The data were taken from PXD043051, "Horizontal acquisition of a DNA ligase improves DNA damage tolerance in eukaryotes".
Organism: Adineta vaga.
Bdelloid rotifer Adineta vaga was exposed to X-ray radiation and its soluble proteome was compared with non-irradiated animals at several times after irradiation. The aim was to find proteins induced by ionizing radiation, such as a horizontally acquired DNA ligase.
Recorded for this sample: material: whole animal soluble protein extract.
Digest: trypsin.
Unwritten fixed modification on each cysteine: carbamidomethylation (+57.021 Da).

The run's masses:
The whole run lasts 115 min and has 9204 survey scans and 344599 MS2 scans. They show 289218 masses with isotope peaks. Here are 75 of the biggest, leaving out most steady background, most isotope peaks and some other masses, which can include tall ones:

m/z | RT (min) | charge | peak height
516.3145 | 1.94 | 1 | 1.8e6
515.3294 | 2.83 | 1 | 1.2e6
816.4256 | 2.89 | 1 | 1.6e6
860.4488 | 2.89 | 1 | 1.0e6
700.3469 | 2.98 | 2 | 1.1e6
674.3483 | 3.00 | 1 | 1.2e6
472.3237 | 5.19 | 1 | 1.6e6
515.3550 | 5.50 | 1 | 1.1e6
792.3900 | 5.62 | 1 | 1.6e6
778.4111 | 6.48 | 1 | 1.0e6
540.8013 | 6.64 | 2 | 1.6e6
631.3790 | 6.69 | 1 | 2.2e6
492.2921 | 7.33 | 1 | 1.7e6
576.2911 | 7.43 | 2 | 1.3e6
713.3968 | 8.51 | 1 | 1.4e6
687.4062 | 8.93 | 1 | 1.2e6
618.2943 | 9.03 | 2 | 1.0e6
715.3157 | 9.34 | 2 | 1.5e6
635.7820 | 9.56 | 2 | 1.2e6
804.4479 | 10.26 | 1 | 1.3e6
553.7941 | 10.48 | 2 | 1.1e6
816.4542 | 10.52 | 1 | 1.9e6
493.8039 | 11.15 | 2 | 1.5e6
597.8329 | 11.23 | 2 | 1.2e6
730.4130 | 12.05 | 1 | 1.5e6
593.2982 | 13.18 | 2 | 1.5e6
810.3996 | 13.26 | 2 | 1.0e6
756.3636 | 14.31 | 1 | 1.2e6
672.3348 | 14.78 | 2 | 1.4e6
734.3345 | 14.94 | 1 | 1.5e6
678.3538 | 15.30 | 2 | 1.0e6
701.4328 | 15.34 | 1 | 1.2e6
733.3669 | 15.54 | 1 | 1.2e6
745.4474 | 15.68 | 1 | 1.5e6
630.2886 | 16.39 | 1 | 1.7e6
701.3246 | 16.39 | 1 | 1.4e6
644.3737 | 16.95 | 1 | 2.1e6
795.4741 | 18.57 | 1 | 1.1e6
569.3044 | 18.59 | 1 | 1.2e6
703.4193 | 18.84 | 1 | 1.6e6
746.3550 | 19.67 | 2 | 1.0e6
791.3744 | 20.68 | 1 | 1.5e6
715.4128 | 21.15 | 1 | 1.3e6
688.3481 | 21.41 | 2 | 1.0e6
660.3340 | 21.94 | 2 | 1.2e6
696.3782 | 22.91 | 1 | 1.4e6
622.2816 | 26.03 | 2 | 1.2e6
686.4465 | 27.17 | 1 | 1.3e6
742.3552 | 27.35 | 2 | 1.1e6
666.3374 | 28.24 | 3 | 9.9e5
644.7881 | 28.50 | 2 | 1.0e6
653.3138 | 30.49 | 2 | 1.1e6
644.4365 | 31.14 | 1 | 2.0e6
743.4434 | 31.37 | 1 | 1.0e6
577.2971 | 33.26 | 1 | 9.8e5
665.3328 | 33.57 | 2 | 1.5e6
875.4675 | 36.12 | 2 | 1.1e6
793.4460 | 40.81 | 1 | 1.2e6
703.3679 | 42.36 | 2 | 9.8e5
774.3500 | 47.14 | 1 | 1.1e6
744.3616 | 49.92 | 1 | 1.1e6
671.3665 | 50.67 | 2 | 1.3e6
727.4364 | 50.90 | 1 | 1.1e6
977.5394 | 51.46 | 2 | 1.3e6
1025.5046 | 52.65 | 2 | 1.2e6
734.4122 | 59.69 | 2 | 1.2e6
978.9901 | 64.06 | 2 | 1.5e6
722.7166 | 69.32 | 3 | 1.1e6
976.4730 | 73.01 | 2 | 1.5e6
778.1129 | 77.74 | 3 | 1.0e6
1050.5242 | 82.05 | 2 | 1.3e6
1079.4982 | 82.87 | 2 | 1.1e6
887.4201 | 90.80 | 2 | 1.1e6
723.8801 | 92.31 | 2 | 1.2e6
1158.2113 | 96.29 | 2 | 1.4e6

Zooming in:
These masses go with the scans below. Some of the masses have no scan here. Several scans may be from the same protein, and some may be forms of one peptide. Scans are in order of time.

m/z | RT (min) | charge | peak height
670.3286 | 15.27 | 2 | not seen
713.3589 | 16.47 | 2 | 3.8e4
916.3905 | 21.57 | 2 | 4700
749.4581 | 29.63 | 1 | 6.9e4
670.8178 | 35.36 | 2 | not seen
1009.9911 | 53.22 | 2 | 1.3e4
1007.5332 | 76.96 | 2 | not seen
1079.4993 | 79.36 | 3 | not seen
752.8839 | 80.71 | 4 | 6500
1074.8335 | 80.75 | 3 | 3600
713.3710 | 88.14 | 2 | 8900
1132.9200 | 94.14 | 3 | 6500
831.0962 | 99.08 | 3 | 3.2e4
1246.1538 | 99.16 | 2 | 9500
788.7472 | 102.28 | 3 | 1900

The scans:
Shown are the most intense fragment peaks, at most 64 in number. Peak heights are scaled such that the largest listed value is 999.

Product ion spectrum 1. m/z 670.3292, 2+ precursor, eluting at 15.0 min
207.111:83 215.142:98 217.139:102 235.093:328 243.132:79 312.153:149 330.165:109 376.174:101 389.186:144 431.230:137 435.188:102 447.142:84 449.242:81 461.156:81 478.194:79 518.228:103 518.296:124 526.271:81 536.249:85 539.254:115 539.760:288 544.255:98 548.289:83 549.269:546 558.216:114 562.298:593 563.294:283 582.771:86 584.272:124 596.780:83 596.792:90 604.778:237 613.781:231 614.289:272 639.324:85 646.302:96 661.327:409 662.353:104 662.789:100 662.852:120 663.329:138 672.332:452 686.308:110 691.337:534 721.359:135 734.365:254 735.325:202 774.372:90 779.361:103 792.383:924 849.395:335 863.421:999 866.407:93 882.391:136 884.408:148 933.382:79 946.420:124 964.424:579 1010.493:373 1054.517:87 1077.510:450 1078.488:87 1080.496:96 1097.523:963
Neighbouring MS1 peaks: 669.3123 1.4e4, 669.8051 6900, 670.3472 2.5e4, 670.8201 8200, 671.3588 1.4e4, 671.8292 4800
Rank 1: LESFATEGSDRK
Certainty: confident, 98%
Ions assigned:
207.111 83 n/a
215.142 98 a2+
217.139 102 n/a
235.093 328 n/a
243.132 79 b2+
312.153 149 b3-H2O+
330.165 109 b3+
376.174 101 n/a
389.186 144 n/a
431.230 137 n/a
435.188 102 ESFA internal
447.142 84 n/a
449.242 81 n/a
461.156 81 n/a
478.194 79 n/a
518.228 103 n/a
518.296 124 n/a
526.271 81 n/a
536.249 85 n/a
539.254 115 n/a
539.760 288 n/a
544.255 98 n/a
548.289 83 n/a
549.269 546 y10++
558.216 114 n/a
562.298 593 y5+
563.294 283 n/a
582.771 86 n/a
584.272 124 n/a
596.780 83 n/a
596.792 90 n/a
604.778 237 y11-H2O++
613.781 231 y11++
614.289 272 n/a
639.324 85 n/a
646.302 96 n/a
661.327 409 precursor-H2O++
662.353 104 n/a
662.789 100 n/a
662.852 120 n/a
663.329 138 n/a
672.332 452 n/a
686.308 110 n/a
691.337 534 y6+
721.359 135 n/a
734.365 254 n/a
735.325 202 n/a
774.372 90 y7-H2O+
779.361 103 n/a
792.383 924 y7+
849.395 335 n/a
863.421 999 y8+
866.407 93 n/a
882.391 136 n/a
884.408 148 n/a
933.382 79 n/a
946.420 124 n/a
964.424 579 n/a
1010.493 373 y9+
1054.517 87 n/a
1077.510 450 n/a
1078.488 87 n/a
1080.496 96 y10-NH3+
1097.523 963 y10+

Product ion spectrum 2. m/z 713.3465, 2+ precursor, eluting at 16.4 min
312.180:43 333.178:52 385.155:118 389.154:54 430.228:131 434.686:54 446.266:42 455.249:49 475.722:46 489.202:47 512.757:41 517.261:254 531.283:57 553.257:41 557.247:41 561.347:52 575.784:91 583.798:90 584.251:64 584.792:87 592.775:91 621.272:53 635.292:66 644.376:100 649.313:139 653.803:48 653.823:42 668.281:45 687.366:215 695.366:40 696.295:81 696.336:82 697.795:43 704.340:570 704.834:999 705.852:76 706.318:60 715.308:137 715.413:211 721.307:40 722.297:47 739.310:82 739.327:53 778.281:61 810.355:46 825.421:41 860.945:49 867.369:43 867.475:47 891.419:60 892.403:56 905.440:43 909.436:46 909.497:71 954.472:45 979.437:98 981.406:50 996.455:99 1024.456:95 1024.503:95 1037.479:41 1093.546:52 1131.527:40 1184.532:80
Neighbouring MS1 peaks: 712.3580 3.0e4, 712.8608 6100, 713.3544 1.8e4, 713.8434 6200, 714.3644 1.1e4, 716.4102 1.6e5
Rank 1: QLCAEHGISPEGK
Certainty: confident, 99%
Ions assigned:
312.180 43 n/a
333.178 52 y3+
385.155 118 b3-NH3+
389.154 54 n/a
430.228 131 y4+
434.686 54 n/a
446.266 42 n/a
455.249 49 n/a
475.722 46 n/a
489.202 47 n/a
512.757 41 y10++
517.261 254 y5+
531.283 57 n/a
553.257 41 n/a
557.247 41 n/a
561.347 52 n/a
575.784 91 n/a
583.798 90 n/a
584.251 64 b5-H2O+
584.792 87 n/a
592.775 91 y11++
621.272 53 n/a
635.292 66 n/a
644.376 100 n/a
649.313 139 y12++
653.803 48 n/a
653.823 42 n/a
668.281 45 n/a
687.366 215 y7+
695.366 40 n/a
696.295 81 n/a
696.336 82 n/a
697.795 43 n/a
704.340 570 precursor-H2O++
704.834 999 precursor-NH3++
705.852 76 n/a
706.318 60 n/a
715.308 137 n/a
715.413 211 n/a
721.307 40 b6-H2O+
722.297 47 b6-NH3+
739.310 82 n/a
739.327 53 b6+
778.281 61 n/a
810.355 46 n/a
825.421 41 n/a
860.945 49 n/a
867.369 43 n/a
867.475 47 n/a
891.419 60 b8-H2O+
892.403 56 b8-NH3+
905.440 43 n/a
909.436 46 b8+
909.497 71 n/a
954.472 45 n/a
979.437 98 b9-NH3+
981.406 50 n/a
996.455 99 b9+
1024.456 95 n/a
1024.503 95 y10+
1037.479 41 n/a
1093.546 52 n/a
1131.527 40 n/a
1184.532 80 y11+

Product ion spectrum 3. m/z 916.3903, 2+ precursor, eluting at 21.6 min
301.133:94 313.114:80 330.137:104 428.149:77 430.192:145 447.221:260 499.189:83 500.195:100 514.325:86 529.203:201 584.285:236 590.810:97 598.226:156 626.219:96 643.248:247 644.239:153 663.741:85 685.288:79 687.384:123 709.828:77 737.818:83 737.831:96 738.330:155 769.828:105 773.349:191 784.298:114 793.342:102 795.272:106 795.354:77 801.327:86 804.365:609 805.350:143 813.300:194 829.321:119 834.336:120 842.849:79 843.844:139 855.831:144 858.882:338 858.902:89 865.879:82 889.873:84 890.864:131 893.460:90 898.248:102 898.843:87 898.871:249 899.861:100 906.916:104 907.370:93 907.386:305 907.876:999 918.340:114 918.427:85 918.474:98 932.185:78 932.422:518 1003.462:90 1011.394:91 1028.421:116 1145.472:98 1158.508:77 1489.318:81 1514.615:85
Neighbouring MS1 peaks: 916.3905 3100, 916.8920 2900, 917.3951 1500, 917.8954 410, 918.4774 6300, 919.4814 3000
Rank 1: DGGGAGNNWAQGYHQGDK
Certainty: confident, 99%
Ions assigned:
301.133 94 NW internal
313.114 80 n/a
330.137 104 n/a
428.149 77 n/a
430.192 145 y4-NH3+
447.221 260 y4+
499.189 83 n/a
500.195 100 n/a
514.325 86 n/a
529.203 201 b7+
584.285 236 y5+
590.810 97 n/a
598.226 156 n/a
626.219 96 b8-NH3+
643.248 247 b8+
644.239 153 n/a
663.741 85 n/a
685.288 79 n/a
687.384 123 n/a
709.828 77 n/a
737.818 83 n/a
737.831 96 y13++
738.330 155 y13++ isotope
769.828 105 n/a
773.349 191 y14++
784.298 114 n/a
793.342 102 y15-NH3++
795.272 106 n/a
795.354 77 n/a
801.327 86 a9+
804.365 609 y7+
805.350 143 n/a
813.300 194 n/a
829.321 119 b9+
834.336 120 b17-H2O++
842.849 79 n/a
843.844 139 n/a
855.831 144 n/a
858.882 338 y17++
858.902 89 n/a
865.879 82 n/a
889.873 84 n/a
890.864 131 n/a
893.460 90 n/a
898.248 102 n/a
898.843 87 n/a
898.871 249 n/a
899.861 100 n/a
906.916 104 n/a
907.370 93 n/a
907.386 305 precursor-H2O++
907.876 999 precursor-NH3++
918.340 114 n/a
918.427 85 n/a
918.474 98 n/a
932.185 78 n/a
932.422 518 y8+
1003.462 90 y9+
1011.394 91 b11-NH3+
1028.421 116 b11+
1145.472 98 n/a
1158.508 77 n/a
1489.318 81 n/a
1514.615 85 n/a

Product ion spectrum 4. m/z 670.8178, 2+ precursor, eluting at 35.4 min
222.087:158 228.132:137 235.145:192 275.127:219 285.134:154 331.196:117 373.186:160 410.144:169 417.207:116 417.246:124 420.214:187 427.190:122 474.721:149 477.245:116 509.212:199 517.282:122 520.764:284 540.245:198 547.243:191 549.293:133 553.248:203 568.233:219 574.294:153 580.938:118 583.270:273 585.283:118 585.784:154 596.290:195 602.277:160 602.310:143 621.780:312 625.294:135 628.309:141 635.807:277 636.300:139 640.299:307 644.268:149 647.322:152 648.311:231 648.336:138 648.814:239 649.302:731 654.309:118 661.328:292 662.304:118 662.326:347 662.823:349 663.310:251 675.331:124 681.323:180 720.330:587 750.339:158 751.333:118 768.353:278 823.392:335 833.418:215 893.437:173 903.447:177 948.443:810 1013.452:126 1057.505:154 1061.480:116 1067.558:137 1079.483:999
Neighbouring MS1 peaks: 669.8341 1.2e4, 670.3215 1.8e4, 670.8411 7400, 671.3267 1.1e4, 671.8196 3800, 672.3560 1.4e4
Rank 1: unknown

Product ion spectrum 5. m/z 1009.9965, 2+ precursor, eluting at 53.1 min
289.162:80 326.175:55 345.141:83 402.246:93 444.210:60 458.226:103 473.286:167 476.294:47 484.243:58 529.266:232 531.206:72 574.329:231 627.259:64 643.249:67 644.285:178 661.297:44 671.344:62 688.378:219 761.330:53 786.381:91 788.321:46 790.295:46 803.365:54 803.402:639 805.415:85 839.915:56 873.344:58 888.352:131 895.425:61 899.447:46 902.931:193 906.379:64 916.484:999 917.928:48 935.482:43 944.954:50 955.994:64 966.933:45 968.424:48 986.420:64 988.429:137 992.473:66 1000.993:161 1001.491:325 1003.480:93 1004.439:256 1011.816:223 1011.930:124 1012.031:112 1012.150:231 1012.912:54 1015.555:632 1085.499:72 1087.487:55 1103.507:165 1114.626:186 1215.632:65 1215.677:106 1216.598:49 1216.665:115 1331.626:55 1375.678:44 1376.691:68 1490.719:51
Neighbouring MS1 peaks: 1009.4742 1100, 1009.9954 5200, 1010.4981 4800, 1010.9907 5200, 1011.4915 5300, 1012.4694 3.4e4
Rank 1: LTENADCTVVLDNTALNR
Certainty: confident, 99%
Ions assigned:
289.162 80 y2+
326.175 55 b3-H2O+
345.141 83 TEN internal
402.246 93 y3+
444.210 60 LDNT internal
458.226 103 b4+
473.286 167 y4+
476.294 47 n/a
484.243 58 n/a
529.266 232 b5+
531.206 72 n/a
574.329 231 y5+
627.259 64 b6-NH3+
643.249 67 n/a
644.285 178 b6+
661.297 44 n/a
671.344 62 y6-NH3+
688.378 219 y6+
761.330 53 n/a
786.381 91 y7-NH3+
788.321 46 n/a
790.295 46 n/a
803.365 54 n/a
803.402 639 y7+
805.415 85 n/a
839.915 56 n/a
873.344 58 n/a
888.352 131 b8-NH3+
895.425 61 n/a
899.447 46 y8-NH3+
902.931 193 y16++
906.379 64 n/a
916.484 999 y8+
917.928 48 n/a
935.482 43 n/a
944.954 50 y17-NH3++
955.994 64 n/a
966.933 45 n/a
968.424 48 n/a
986.420 64 b9-H2O+
988.429 137 n/a
992.473 66 n/a
1000.993 161 precursor-H2O++
1001.491 325 precursor-NH3++
1003.480 93 n/a
1004.439 256 b9+
1011.816 223 n/a
1011.930 124 n/a
1012.031 112 n/a
1012.150 231 n/a
1012.912 54 n/a
1015.555 632 y9+
1085.499 72 b10-H2O+
1087.487 55 n/a
1103.507 165 b10+
1114.626 186 y10+
1215.632 65 n/a
1215.677 106 y11+
1216.598 49 b11+
1216.665 115 n/a
1331.626 55 b12+
1375.678 44 y12+
1376.691 68 y12+ isotope
1490.719 51 y13+

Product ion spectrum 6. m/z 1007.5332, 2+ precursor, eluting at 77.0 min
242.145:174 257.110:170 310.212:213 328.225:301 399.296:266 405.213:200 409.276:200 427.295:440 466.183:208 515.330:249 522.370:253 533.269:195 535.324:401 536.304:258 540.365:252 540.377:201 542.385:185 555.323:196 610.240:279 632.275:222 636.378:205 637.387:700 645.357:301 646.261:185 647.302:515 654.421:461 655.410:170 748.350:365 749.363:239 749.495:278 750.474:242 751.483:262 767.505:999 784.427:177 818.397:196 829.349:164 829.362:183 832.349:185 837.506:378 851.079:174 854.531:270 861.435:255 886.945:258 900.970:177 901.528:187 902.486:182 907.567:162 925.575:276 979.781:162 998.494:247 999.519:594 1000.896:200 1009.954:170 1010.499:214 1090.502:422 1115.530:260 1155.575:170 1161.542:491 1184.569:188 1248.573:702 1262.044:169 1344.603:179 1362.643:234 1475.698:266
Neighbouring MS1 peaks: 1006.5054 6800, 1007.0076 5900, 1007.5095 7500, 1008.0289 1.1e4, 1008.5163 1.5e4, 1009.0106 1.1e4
Rank 1: unassigned

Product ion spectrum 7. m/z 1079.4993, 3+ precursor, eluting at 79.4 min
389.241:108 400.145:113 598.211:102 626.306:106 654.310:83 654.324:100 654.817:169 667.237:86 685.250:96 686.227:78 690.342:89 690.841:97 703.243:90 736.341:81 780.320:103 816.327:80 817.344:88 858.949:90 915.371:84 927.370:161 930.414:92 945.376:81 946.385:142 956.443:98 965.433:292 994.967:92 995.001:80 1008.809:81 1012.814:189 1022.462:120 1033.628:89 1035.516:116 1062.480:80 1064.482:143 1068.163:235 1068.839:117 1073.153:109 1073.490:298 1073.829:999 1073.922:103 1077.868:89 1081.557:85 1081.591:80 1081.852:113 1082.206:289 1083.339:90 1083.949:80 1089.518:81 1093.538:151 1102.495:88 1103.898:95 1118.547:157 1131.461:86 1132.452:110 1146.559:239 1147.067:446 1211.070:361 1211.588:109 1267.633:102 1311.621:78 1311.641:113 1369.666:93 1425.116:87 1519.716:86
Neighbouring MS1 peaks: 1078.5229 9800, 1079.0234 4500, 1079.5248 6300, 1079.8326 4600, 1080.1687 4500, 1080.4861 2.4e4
Rank 1: EAENGDSLEGFVLCHSIAGGTGSGMGSNILEK
Certainty: fairly confident, 90%
Ions assigned:
389.241 108 y3+
400.145 113 n/a
598.211 102 b6-H2O+
626.306 106 n/a
654.310 83 y14++
654.324 100 n/a
654.817 169 n/a
667.237 86 n/a
685.250 96 b7-H2O+
686.227 78 b7-NH3+
690.342 89 n/a
690.841 97 n/a
703.243 90 b7+
736.341 81 n/a
780.320 103 n/a
816.327 80 b8+
817.344 88 n/a
858.949 90 n/a
915.371 84 n/a
927.370 161 b9-H2O+
930.414 92 n/a
945.376 81 b9+
946.385 142 n/a
956.443 98 b18-H2O++
965.433 292 b18++
994.967 92 y20++
995.001 80 n/a
1008.809 81 n/a
1012.814 189 n/a
1022.462 120 b20++
1033.628 89 n/a
1035.516 116 y10+
1062.480 80 n/a
1064.482 143 b21-NH3++
1068.163 235 n/a
1068.839 117 n/a
1073.153 109 n/a
1073.490 298 precursor-H2O+++
1073.829 999 precursor-NH3+++
1073.922 103 n/a
1077.868 89 n/a
1081.557 85 n/a
1081.591 80 n/a
1081.852 113 n/a
1082.206 289 n/a
1083.339 90 n/a
1083.949 80 n/a
1089.518 81 n/a
1093.538 151 n/a
1102.495 88 n/a
1103.898 95 n/a
1118.547 157 n/a
1131.461 86 b11-H2O+
1132.452 110 b11-NH3+
1146.559 239 y23++
1147.067 446 y23++ isotope
1211.070 361 y24++
1211.588 109 n/a
1267.633 102 y25++
1311.621 78 n/a
1311.641 113 n/a
1369.666 93 n/a
1425.116 87 n/a
1519.716 86 n/a

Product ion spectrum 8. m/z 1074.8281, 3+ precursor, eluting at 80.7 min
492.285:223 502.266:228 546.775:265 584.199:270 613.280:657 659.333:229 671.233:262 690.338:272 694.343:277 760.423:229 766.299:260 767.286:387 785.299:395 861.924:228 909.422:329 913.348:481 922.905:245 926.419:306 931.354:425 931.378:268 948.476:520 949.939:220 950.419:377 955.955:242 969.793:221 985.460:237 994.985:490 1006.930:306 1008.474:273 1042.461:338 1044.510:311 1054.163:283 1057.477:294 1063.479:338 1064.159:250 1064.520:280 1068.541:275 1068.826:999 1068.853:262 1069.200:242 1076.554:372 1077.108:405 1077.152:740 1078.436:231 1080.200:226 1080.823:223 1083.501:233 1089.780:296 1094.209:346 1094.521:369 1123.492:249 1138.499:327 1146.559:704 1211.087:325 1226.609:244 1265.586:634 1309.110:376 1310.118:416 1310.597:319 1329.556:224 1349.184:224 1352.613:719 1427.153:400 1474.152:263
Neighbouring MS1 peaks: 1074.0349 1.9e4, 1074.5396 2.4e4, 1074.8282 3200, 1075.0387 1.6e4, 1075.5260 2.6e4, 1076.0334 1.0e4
Rank 1: EADNGDSLEGFVLCHSIAGGTGSGMGSNILEK
Certainty: fairly confident, 90%
Ions assigned:
492.285 223 n/a
502.266 228 n/a
546.775 265 y11++
584.199 270 b6-H2O+
613.280 657 n/a
659.333 229 n/a
671.233 262 b7-H2O+
690.338 272 n/a
694.343 277 n/a
760.423 229 y7+
766.299 260 n/a
767.286 387 n/a
785.299 395 b8-NH3+
861.924 228 n/a
909.422 329 n/a
913.348 481 b9-H2O+
922.905 245 b17++
926.419 306 n/a
931.354 425 b9+
931.378 268 n/a
948.476 520 y9+
949.939 220 n/a
950.419 377 n/a
955.955 242 n/a
969.793 221 y29+++
985.460 237 n/a
994.985 490 y20++
1006.930 306 b20-NH3++
1008.474 273 n/a
1042.461 338 n/a
1044.510 311 y21++
1054.163 283 n/a
1057.477 294 b21-NH3++
1063.479 338 n/a
1064.159 250 n/a
1064.520 280 n/a
1068.541 275 n/a
1068.826 999 precursor-H2O+++
1068.853 262 n/a
1069.200 242 n/a
1076.554 372 n/a
1077.108 405 n/a
1077.152 740 n/a
1078.436 231 n/a
1080.200 226 n/a
1080.823 223 n/a
1083.501 233 n/a
1089.780 296 n/a
1094.209 346 n/a
1094.521 369 n/a
1123.492 249 n/a
1138.499 327 n/a
1146.559 704 y23++
1211.087 325 y24++
1226.609 244 n/a
1265.586 634 n/a
1309.110 376 n/a
1310.118 416 n/a
1310.597 319 n/a
1329.556 224 n/a
1349.184 224 n/a
1352.613 719 n/a
1427.153 400 n/a
1474.152 263 b30++

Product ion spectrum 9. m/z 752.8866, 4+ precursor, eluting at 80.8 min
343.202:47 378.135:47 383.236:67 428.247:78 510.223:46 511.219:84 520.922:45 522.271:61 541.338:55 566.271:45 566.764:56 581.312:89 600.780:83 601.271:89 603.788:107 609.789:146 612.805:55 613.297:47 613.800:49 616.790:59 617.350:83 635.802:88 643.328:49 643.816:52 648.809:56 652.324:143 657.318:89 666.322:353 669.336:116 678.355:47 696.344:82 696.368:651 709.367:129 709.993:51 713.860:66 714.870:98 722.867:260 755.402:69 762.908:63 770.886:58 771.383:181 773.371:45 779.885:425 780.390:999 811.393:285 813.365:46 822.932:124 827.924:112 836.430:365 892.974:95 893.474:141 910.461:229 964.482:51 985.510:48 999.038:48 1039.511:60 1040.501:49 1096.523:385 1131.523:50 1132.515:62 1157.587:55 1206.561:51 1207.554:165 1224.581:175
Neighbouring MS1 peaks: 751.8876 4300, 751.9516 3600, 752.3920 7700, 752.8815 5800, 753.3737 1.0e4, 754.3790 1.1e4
Rank 1: DKNITHCYVSILNIIQGEVDPSEVHK
Certainty: tentative, 50%
Also possible: DKNLTHCYVSILNIIQGEVDPSEVHK (tentative, 50%)
Ions assigned (top candidate):
343.202 47 n/a
378.135 47 n/a
383.236 67 y3+
428.247 78 SILN internal
510.223 46 n/a
511.219 84 n/a
520.922 45 n/a
522.271 61 y14+++
541.338 55 n/a
566.271 45 b9++
566.764 56 n/a
581.312 89 y5-H2O+
600.780 83 b10-H2O++
601.271 89 b10-NH3++
603.788 107 y11-H2O++
609.789 146 b10++
612.805 55 y11++
613.297 47 n/a
613.800 49 n/a
616.790 59 n/a
617.350 83 n/a
635.802 88 n/a
643.328 49 n/a
643.816 52 n/a
648.809 56 n/a
652.324 143 n/a
657.318 89 b11-H2O++
666.322 353 b11++
669.336 116 y12++
678.355 47 y6-H2O+
696.344 82 n/a
696.368 651 y6+
709.367 129 b6+
709.993 51 n/a
713.860 66 b12-H2O++
714.870 98 n/a
722.867 260 b12++
755.402 69 n/a
762.908 63 n/a
770.886 58 b13-H2O++
771.383 181 b13-NH3++
773.371 45 n/a
779.885 425 b13++
780.390 999 n/a
811.393 285 y7+
813.365 46 n/a
822.932 124 n/a
827.924 112 b14-NH3++
836.430 365 b14++
892.974 95 b15++
893.474 141 b15++ isotope
910.461 229 y8+
964.482 51 n/a
985.510 48 b17++
999.038 48 n/a
1039.511 60 y9+
1040.501 49 n/a
1096.523 385 y10+
1131.523 50 b9+
1132.515 62 n/a
1157.587 55 n/a
1206.561 51 y11-H2O+
1207.554 165 y11-NH3+
1224.581 175 y11+

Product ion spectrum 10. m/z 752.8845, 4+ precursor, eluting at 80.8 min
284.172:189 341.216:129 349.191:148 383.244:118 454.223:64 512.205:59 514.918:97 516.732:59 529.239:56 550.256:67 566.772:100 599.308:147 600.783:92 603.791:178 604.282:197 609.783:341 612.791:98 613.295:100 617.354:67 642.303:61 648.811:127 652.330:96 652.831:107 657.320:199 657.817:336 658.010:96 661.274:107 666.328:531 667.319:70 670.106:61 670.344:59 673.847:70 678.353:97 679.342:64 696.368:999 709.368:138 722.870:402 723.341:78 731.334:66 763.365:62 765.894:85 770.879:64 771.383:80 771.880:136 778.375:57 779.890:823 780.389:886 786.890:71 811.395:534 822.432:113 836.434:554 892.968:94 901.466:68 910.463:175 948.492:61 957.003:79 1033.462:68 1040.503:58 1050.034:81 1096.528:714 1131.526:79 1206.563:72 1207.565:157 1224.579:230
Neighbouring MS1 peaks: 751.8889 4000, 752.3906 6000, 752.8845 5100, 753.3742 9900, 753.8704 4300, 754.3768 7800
Rank 1: DKNITHCYVSILNIIQGEVDPSEVHK
Certainty: tentative, 50%
Also possible: DKNLTHCYVSILNIIQGEVDPSEVHK (tentative, 50%)
Ions assigned (top candidate):
284.172 189 y2+
341.216 129 ILN internal
349.191 148 n/a
383.244 118 y3+
454.223 64 n/a
512.205 59 n/a
514.918 97 n/a
516.732 59 b8++
529.239 56 n/a
550.256 67 n/a
566.772 100 n/a
599.308 147 y5+
600.783 92 b10-H2O++
603.791 178 y11-H2O++
604.282 197 y11-NH3++
609.783 341 b10++
612.791 98 y11++
613.295 100 y11++ isotope
617.354 67 n/a
642.303 61 n/a
648.811 127 n/a
652.330 96 n/a
652.831 107 n/a
657.320 199 b11-H2O++
657.817 336 b11-NH3++
658.010 96 n/a
661.274 107 n/a
666.328 531 b11++
667.319 70 n/a
670.106 61 n/a
670.344 59 n/a
673.847 70 n/a
678.353 97 y6-H2O+
679.342 64 y6-NH3+
696.368 999 y6+
709.368 138 b6+
722.870 402 b12++
723.341 78 n/a
731.334 66 n/a
763.365 62 n/a
765.894 85 n/a
770.879 64 b13-H2O++
771.383 80 b13-NH3++
771.880 136 b13-NH3++ isotope
778.375 57 n/a
779.890 823 b13++
780.389 886 b13++ isotope
786.890 71 n/a
811.395 534 y7+
822.432 113 n/a
836.434 554 b14++
892.968 94 b15++
901.466 68 n/a
910.463 175 y8+
948.492 61 b16-NH3++
957.003 79 b16++
1033.462 68 n/a
1040.503 58 n/a
1050.034 81 b18++
1096.528 714 y10+
1131.526 79 b9+
1206.563 72 y11-H2O+
1207.565 157 y11-NH3+
1224.579 230 y11+

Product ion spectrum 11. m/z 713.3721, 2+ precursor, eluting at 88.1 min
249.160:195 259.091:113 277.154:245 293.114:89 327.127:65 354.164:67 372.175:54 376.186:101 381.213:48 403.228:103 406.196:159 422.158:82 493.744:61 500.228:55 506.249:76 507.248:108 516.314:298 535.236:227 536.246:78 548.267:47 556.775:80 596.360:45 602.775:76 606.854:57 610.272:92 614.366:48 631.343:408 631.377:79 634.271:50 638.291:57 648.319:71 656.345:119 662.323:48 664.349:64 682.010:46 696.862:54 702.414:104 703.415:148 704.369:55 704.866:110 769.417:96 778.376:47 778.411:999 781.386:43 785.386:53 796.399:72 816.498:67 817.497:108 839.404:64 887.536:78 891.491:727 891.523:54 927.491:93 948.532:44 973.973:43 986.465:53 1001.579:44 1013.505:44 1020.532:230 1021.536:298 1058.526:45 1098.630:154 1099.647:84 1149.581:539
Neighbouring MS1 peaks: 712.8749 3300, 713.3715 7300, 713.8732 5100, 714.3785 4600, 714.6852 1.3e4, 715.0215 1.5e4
Rank 1: LYEEIFDIIDR
Certainty: confident, 99%
Ions assigned:
249.160 195 a2+
259.091 113 EE internal
277.154 245 b2+
293.114 89 YE internal
327.127 65 n/a
354.164 67 EEI-H2O internal
372.175 54 EEI internal
376.186 101 IFD internal
381.213 48 n/a
403.228 103 y3+
406.196 159 b3+
422.158 82 n/a
493.744 61 n/a
500.228 55 n/a
506.249 76 n/a
507.248 108 n/a
516.314 298 y4+
535.236 227 b4+
536.246 78 n/a
548.267 47 n/a
556.775 80 n/a
596.360 45 n/a
602.775 76 n/a
606.854 57 n/a
610.272 92 n/a
614.366 48 n/a
631.343 408 y5+
631.377 79 n/a
634.271 50 n/a
638.291 57 n/a
648.319 71 b5+
656.345 119 n/a
662.323 48 n/a
664.349 64 n/a
682.010 46 n/a
696.862 54 n/a
702.414 104 n/a
703.415 148 n/a
704.369 55 precursor-H2O++
704.866 110 n/a
769.417 96 n/a
778.376 47 n/a
778.411 999 y6+
781.386 43 n/a
785.386 53 n/a
796.399 72 n/a
816.498 67 n/a
817.497 108 n/a
839.404 64 n/a
887.536 78 n/a
891.491 727 y7+
891.523 54 n/a
927.491 93 n/a
948.532 44 n/a
973.973 43 n/a
986.465 53 n/a
1001.579 44 n/a
1013.505 44 n/a
1020.532 230 y8+
1021.536 298 n/a
1058.526 45 n/a
1098.630 154 n/a
1099.647 84 n/a
1149.581 539 y9+

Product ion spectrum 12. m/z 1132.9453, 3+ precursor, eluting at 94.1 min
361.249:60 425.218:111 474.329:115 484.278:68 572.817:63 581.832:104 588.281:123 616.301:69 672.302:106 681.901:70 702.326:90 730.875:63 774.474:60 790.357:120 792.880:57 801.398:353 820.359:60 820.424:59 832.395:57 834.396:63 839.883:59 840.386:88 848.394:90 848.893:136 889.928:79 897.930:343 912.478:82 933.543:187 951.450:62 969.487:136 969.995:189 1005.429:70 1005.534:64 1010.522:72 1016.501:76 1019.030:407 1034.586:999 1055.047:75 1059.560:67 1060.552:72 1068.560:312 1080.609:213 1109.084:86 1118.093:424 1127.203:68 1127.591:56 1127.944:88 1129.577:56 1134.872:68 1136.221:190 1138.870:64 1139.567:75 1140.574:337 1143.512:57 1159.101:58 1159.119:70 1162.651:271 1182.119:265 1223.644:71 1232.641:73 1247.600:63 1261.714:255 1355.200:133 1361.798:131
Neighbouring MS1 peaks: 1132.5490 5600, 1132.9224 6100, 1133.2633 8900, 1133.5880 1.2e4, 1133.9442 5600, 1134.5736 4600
Rank 1: KLIQTYSVFPMTNEVADVVVQPYNSVLTLK
Certainty: fairly confident, 90%
Ions assigned:
361.249 60 y3+
425.218 111 n/a
474.329 115 y4+
484.278 68 n/a
572.817 63 y10-H2O++
581.832 104 y10++
588.281 123 n/a
616.301 69 n/a
672.302 106 PMTNEV internal
681.901 70 n/a
702.326 90 n/a
730.875 63 n/a
774.474 60 y7+
790.357 120 n/a
792.880 57 n/a
801.398 353 n/a
820.359 60 n/a
820.424 59 n/a
832.395 57 n/a
834.396 63 n/a
839.883 59 n/a
840.386 88 n/a
848.394 90 n/a
848.893 136 n/a
889.928 79 n/a
897.930 343 n/a
912.478 82 n/a
933.543 187 b8+
951.450 62 n/a
969.487 136 b17++
969.995 189 b17++ isotope
1005.429 70 n/a
1005.534 64 n/a
1010.522 72 b18-NH3++
1016.501 76 n/a
1019.030 407 b18++
1034.586 999 y9+
1055.047 75 n/a
1059.560 67 b19-H2O++
1060.552 72 n/a
1068.560 312 b19++
1080.609 213 b9+
1109.084 86 b20-H2O++
1118.093 424 b20++
1127.203 68 n/a
1127.591 56 n/a
1127.944 88 n/a
1129.577 56 n/a
1134.872 68 n/a
1136.221 190 n/a
1138.870 64 n/a
1139.567 75 n/a
1140.574 337 n/a
1143.512 57 n/a
1159.101 58 y21++
1159.119 70 n/a
1162.651 271 y10+
1182.119 265 b21++
1223.644 71 y22-H2O++
1232.641 73 y22++
1247.600 63 n/a
1261.714 255 y11+
1355.200 133 n/a
1361.798 131 n/a

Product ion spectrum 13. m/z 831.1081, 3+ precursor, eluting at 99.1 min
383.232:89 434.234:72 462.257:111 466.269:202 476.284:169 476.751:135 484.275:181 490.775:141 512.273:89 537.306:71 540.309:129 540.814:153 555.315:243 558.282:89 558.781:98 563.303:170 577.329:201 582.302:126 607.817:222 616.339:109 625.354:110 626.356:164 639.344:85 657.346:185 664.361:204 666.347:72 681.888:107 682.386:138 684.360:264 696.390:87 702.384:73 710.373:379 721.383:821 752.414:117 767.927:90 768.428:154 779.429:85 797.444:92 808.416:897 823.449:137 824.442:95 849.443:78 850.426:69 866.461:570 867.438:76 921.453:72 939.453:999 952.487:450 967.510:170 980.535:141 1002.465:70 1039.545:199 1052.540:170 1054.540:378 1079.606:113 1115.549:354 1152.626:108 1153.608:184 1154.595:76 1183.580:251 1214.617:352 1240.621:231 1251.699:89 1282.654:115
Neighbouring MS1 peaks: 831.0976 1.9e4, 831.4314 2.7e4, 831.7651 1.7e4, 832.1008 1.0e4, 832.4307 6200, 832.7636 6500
Rank 1: ATPTLAELNQLVSTIMSGSTSTLR
Certainty: confident, 99%
Ions assigned:
383.232 89 PTLA internal
434.234 72 n/a
462.257 111 n/a
466.269 202 b5-H2O+
476.284 169 y4+
476.751 135 n/a
484.275 181 b5+
490.775 141 n/a
512.273 89 PTLAE internal
537.306 71 b6-H2O+
540.309 129 n/a
540.814 153 n/a
555.315 243 b6+
558.282 89 n/a
558.781 98 n/a
563.303 170 n/a
577.329 201 y5+
582.302 126 n/a
607.817 222 n/a
616.339 109 n/a
625.354 110 PTLAEL internal
626.356 164 n/a
639.344 85 n/a
657.346 185 n/a
664.361 204 y6+
666.347 72 b7-H2O+
681.888 107 n/a
682.386 138 n/a
684.360 264 b7+
696.390 87 n/a
702.384 73 n/a
710.373 379 n/a
721.383 821 y7+
752.414 117 n/a
767.927 90 n/a
768.428 154 n/a
779.429 85 b8-H2O+
797.444 92 b8+
808.416 897 y8+
823.449 137 n/a
824.442 95 n/a
849.443 78 n/a
850.426 69 n/a
866.461 570 n/a
867.438 76 n/a
921.453 72 y9-H2O+
939.453 999 y9+
952.487 450 n/a
967.510 170 n/a
980.535 141 n/a
1002.465 70 n/a
1039.545 199 b10+
1052.540 170 y10+
1054.540 378 n/a
1079.606 113 n/a
1115.549 354 n/a
1152.626 108 b11+
1153.608 184 n/a
1154.595 76 n/a
1183.580 251 n/a
1214.617 352 n/a
1240.621 231 y12+
1251.699 89 b12+
1282.654 115 n/a

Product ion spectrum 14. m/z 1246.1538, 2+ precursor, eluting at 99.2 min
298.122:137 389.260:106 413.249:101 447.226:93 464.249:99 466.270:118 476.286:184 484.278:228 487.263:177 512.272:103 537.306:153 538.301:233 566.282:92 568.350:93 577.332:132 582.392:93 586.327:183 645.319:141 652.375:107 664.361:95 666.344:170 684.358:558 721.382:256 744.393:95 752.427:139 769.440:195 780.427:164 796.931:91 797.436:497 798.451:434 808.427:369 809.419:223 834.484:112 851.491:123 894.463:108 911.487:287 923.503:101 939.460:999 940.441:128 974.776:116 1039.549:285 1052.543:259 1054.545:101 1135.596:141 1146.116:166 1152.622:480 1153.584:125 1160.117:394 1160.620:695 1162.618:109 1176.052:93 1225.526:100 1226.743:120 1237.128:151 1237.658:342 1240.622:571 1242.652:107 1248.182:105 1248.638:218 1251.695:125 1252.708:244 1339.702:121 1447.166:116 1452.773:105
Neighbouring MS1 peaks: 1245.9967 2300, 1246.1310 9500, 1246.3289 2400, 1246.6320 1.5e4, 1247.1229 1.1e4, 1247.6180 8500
The same neutral mass as scan 13, in a different charge state and at about the same time. The peaks in common include scan 13's y4+, y5+, y6+, y7+, y8+, y9+, y10+ and y12+.
Rank 1: ATPTLAELNQLVSTIMSGSTSTLR
Certainty: confident, 99%
Ions assigned:
298.122 137 n/a
389.260 106 n/a
413.249 101 n/a
447.226 93 n/a
464.249 99 n/a
466.270 118 b5-H2O+
476.286 184 y4+
484.278 228 b5+
487.263 177 n/a
512.272 103 PTLAE internal
537.306 153 b6-H2O+
538.301 233 n/a
566.282 92 n/a
568.350 93 n/a
577.332 132 y5+
582.392 93 n/a
586.327 183 n/a
645.319 141 n/a
652.375 107 n/a
664.361 95 y6+
666.344 170 b7-H2O+
684.358 558 b7+
721.382 256 y7+
744.393 95 n/a
752.427 139 n/a
769.440 195 n/a
780.427 164 n/a
796.931 91 n/a
797.436 497 b8+
798.451 434 n/a
808.427 369 y8+
809.419 223 n/a
834.484 112 n/a
851.491 123 n/a
894.463 108 b9-NH3+
911.487 287 b9+
923.503 101 n/a
939.460 999 y9+
940.441 128 n/a
974.776 116 n/a
1039.549 285 b10+
1052.543 259 y10+
1054.545 101 n/a
1135.596 141 b11-NH3+
1146.116 166 n/a
1152.622 480 b11+
1153.584 125 y11+
1160.117 394 y22++
1160.620 695 y22++ isotope
1162.618 109 n/a
1176.052 93 n/a
1225.526 100 n/a
1226.743 120 n/a
1237.128 151 n/a
1237.658 342 precursor-NH3++
1240.622 571 y12+
1242.652 107 n/a
1248.182 105 n/a
1248.638 218 n/a
1251.695 125 b12+
1252.708 244 n/a
1339.702 121 y13+
1447.166 116 n/a
1452.773 105 y14+

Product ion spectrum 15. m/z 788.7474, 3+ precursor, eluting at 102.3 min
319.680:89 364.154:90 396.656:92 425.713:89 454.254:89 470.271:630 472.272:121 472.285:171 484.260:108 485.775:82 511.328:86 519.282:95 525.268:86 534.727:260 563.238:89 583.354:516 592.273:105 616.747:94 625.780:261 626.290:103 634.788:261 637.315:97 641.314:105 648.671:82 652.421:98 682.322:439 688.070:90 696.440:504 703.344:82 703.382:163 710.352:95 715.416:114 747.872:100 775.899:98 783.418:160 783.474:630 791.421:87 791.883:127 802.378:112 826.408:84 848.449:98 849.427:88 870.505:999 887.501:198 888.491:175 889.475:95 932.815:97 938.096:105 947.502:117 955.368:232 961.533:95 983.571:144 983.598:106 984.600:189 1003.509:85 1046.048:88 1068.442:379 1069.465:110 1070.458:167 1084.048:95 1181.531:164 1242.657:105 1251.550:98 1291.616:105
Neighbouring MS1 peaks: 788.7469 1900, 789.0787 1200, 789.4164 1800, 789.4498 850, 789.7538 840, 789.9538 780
Rank 1: YPGYMNNDLISLISSLIPTPR
Certainty: fairly confident, 90%
Ions assigned:
319.680 89 n/a
364.154 90 n/a
396.656 92 n/a
425.713 89 n/a
454.254 89 n/a
470.271 630 y4+
472.272 121 n/a
472.285 171 n/a
484.260 108 n/a
485.775 82 n/a
511.328 86 n/a
519.282 95 n/a
525.268 86 n/a
534.727 260 n/a
563.238 89 n/a
583.354 516 y5+
592.273 105 n/a
616.747 94 n/a
625.780 261 n/a
626.290 103 n/a
634.788 261 n/a
637.315 97 n/a
641.314 105 n/a
648.671 82 n/a
652.421 98 n/a
682.322 439 n/a
688.070 90 n/a
696.440 504 y6+
703.344 82 n/a
703.382 163 n/a
710.352 95 n/a
715.416 114 n/a
747.872 100 n/a
775.899 98 n/a
783.418 160 n/a
783.474 630 y7+
791.421 87 n/a
791.883 127 n/a
802.378 112 n/a
826.408 84 n/a
848.449 98 n/a
849.427 88 n/a
870.505 999 y8+
887.501 198 n/a
888.491 175 n/a
889.475 95 n/a
932.815 97 n/a
938.096 105 n/a
947.502 117 n/a
955.368 232 b8+
961.533 95 n/a
983.571 144 n/a
983.598 106 y9+
984.600 189 n/a
1003.509 85 n/a
1046.048 88 n/a
1068.442 379 b9+
1069.465 110 n/a
1070.458 167 n/a
1084.048 95 n/a
1181.531 164 b10+
1242.657 105 n/a
1251.550 98 b11-NH3+
1291.616 105 n/a

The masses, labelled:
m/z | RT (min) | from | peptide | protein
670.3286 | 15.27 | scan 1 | LESFATEGSDRK | a variant or close relative of Tubulin gamma chain (A0A815BBH7)
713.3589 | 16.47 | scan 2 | QLCAEHGISPEGK | Tubulin gamma chain (A0A815BBH7)
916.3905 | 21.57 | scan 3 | DGGGAGNNWAQGYHQGDK | Tubulin gamma chain (A0A815BBH7)
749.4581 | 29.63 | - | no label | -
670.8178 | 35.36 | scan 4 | no label | -
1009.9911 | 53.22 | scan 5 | LTENADCTVVLDNTALNR | Tubulin gamma chain (A0A815BBH7)
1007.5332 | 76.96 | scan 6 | no label | -
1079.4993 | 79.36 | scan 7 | EAENGDSLEGFVLCHSIAGGTGSGMGSNILEK | Tubulin gamma chain (A0A815BBH7)
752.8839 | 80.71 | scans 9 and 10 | DKNITHCYVSILNIIQGEVDPSEVHK (I or L uncertain) | Tubulin gamma chain (A0A815BBH7)
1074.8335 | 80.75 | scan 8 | EADNGDSLEGFVLCHSIAGGTGSGMGSNILEK | a variant or close relative of Tubulin gamma chain (A0A815BBH7)
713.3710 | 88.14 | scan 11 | LYEEIFDIIDR | a variant or close relative of Tubulin gamma chain (A0A815BBH7)
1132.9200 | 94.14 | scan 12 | KLIQTYSVFPMTNEVADVVVQPYNSVLTLK | Tubulin gamma chain (A0A815BBH7)
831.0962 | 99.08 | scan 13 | ATPTLAELNQLVSTIMSGSTSTLR | Tubulin gamma chain (A0A815BBH7)
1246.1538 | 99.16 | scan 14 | ATPTLAELNQLVSTIMSGSTSTLR | Tubulin gamma chain (A0A815BBH7)
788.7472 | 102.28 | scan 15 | YPGYMNNDLISLISSLIPTPR | Tubulin gamma chain (A0A815BBH7)

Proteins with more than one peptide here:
- Scans 1, 2, 3, 5, 7, 8, 9, 10, 11, 12, 13, 14 and 15: 11 peptides of Tubulin gamma chain (XAT740_LOCUS27147, A0A815BBH7, Adineta ricciae) or of its close relatives.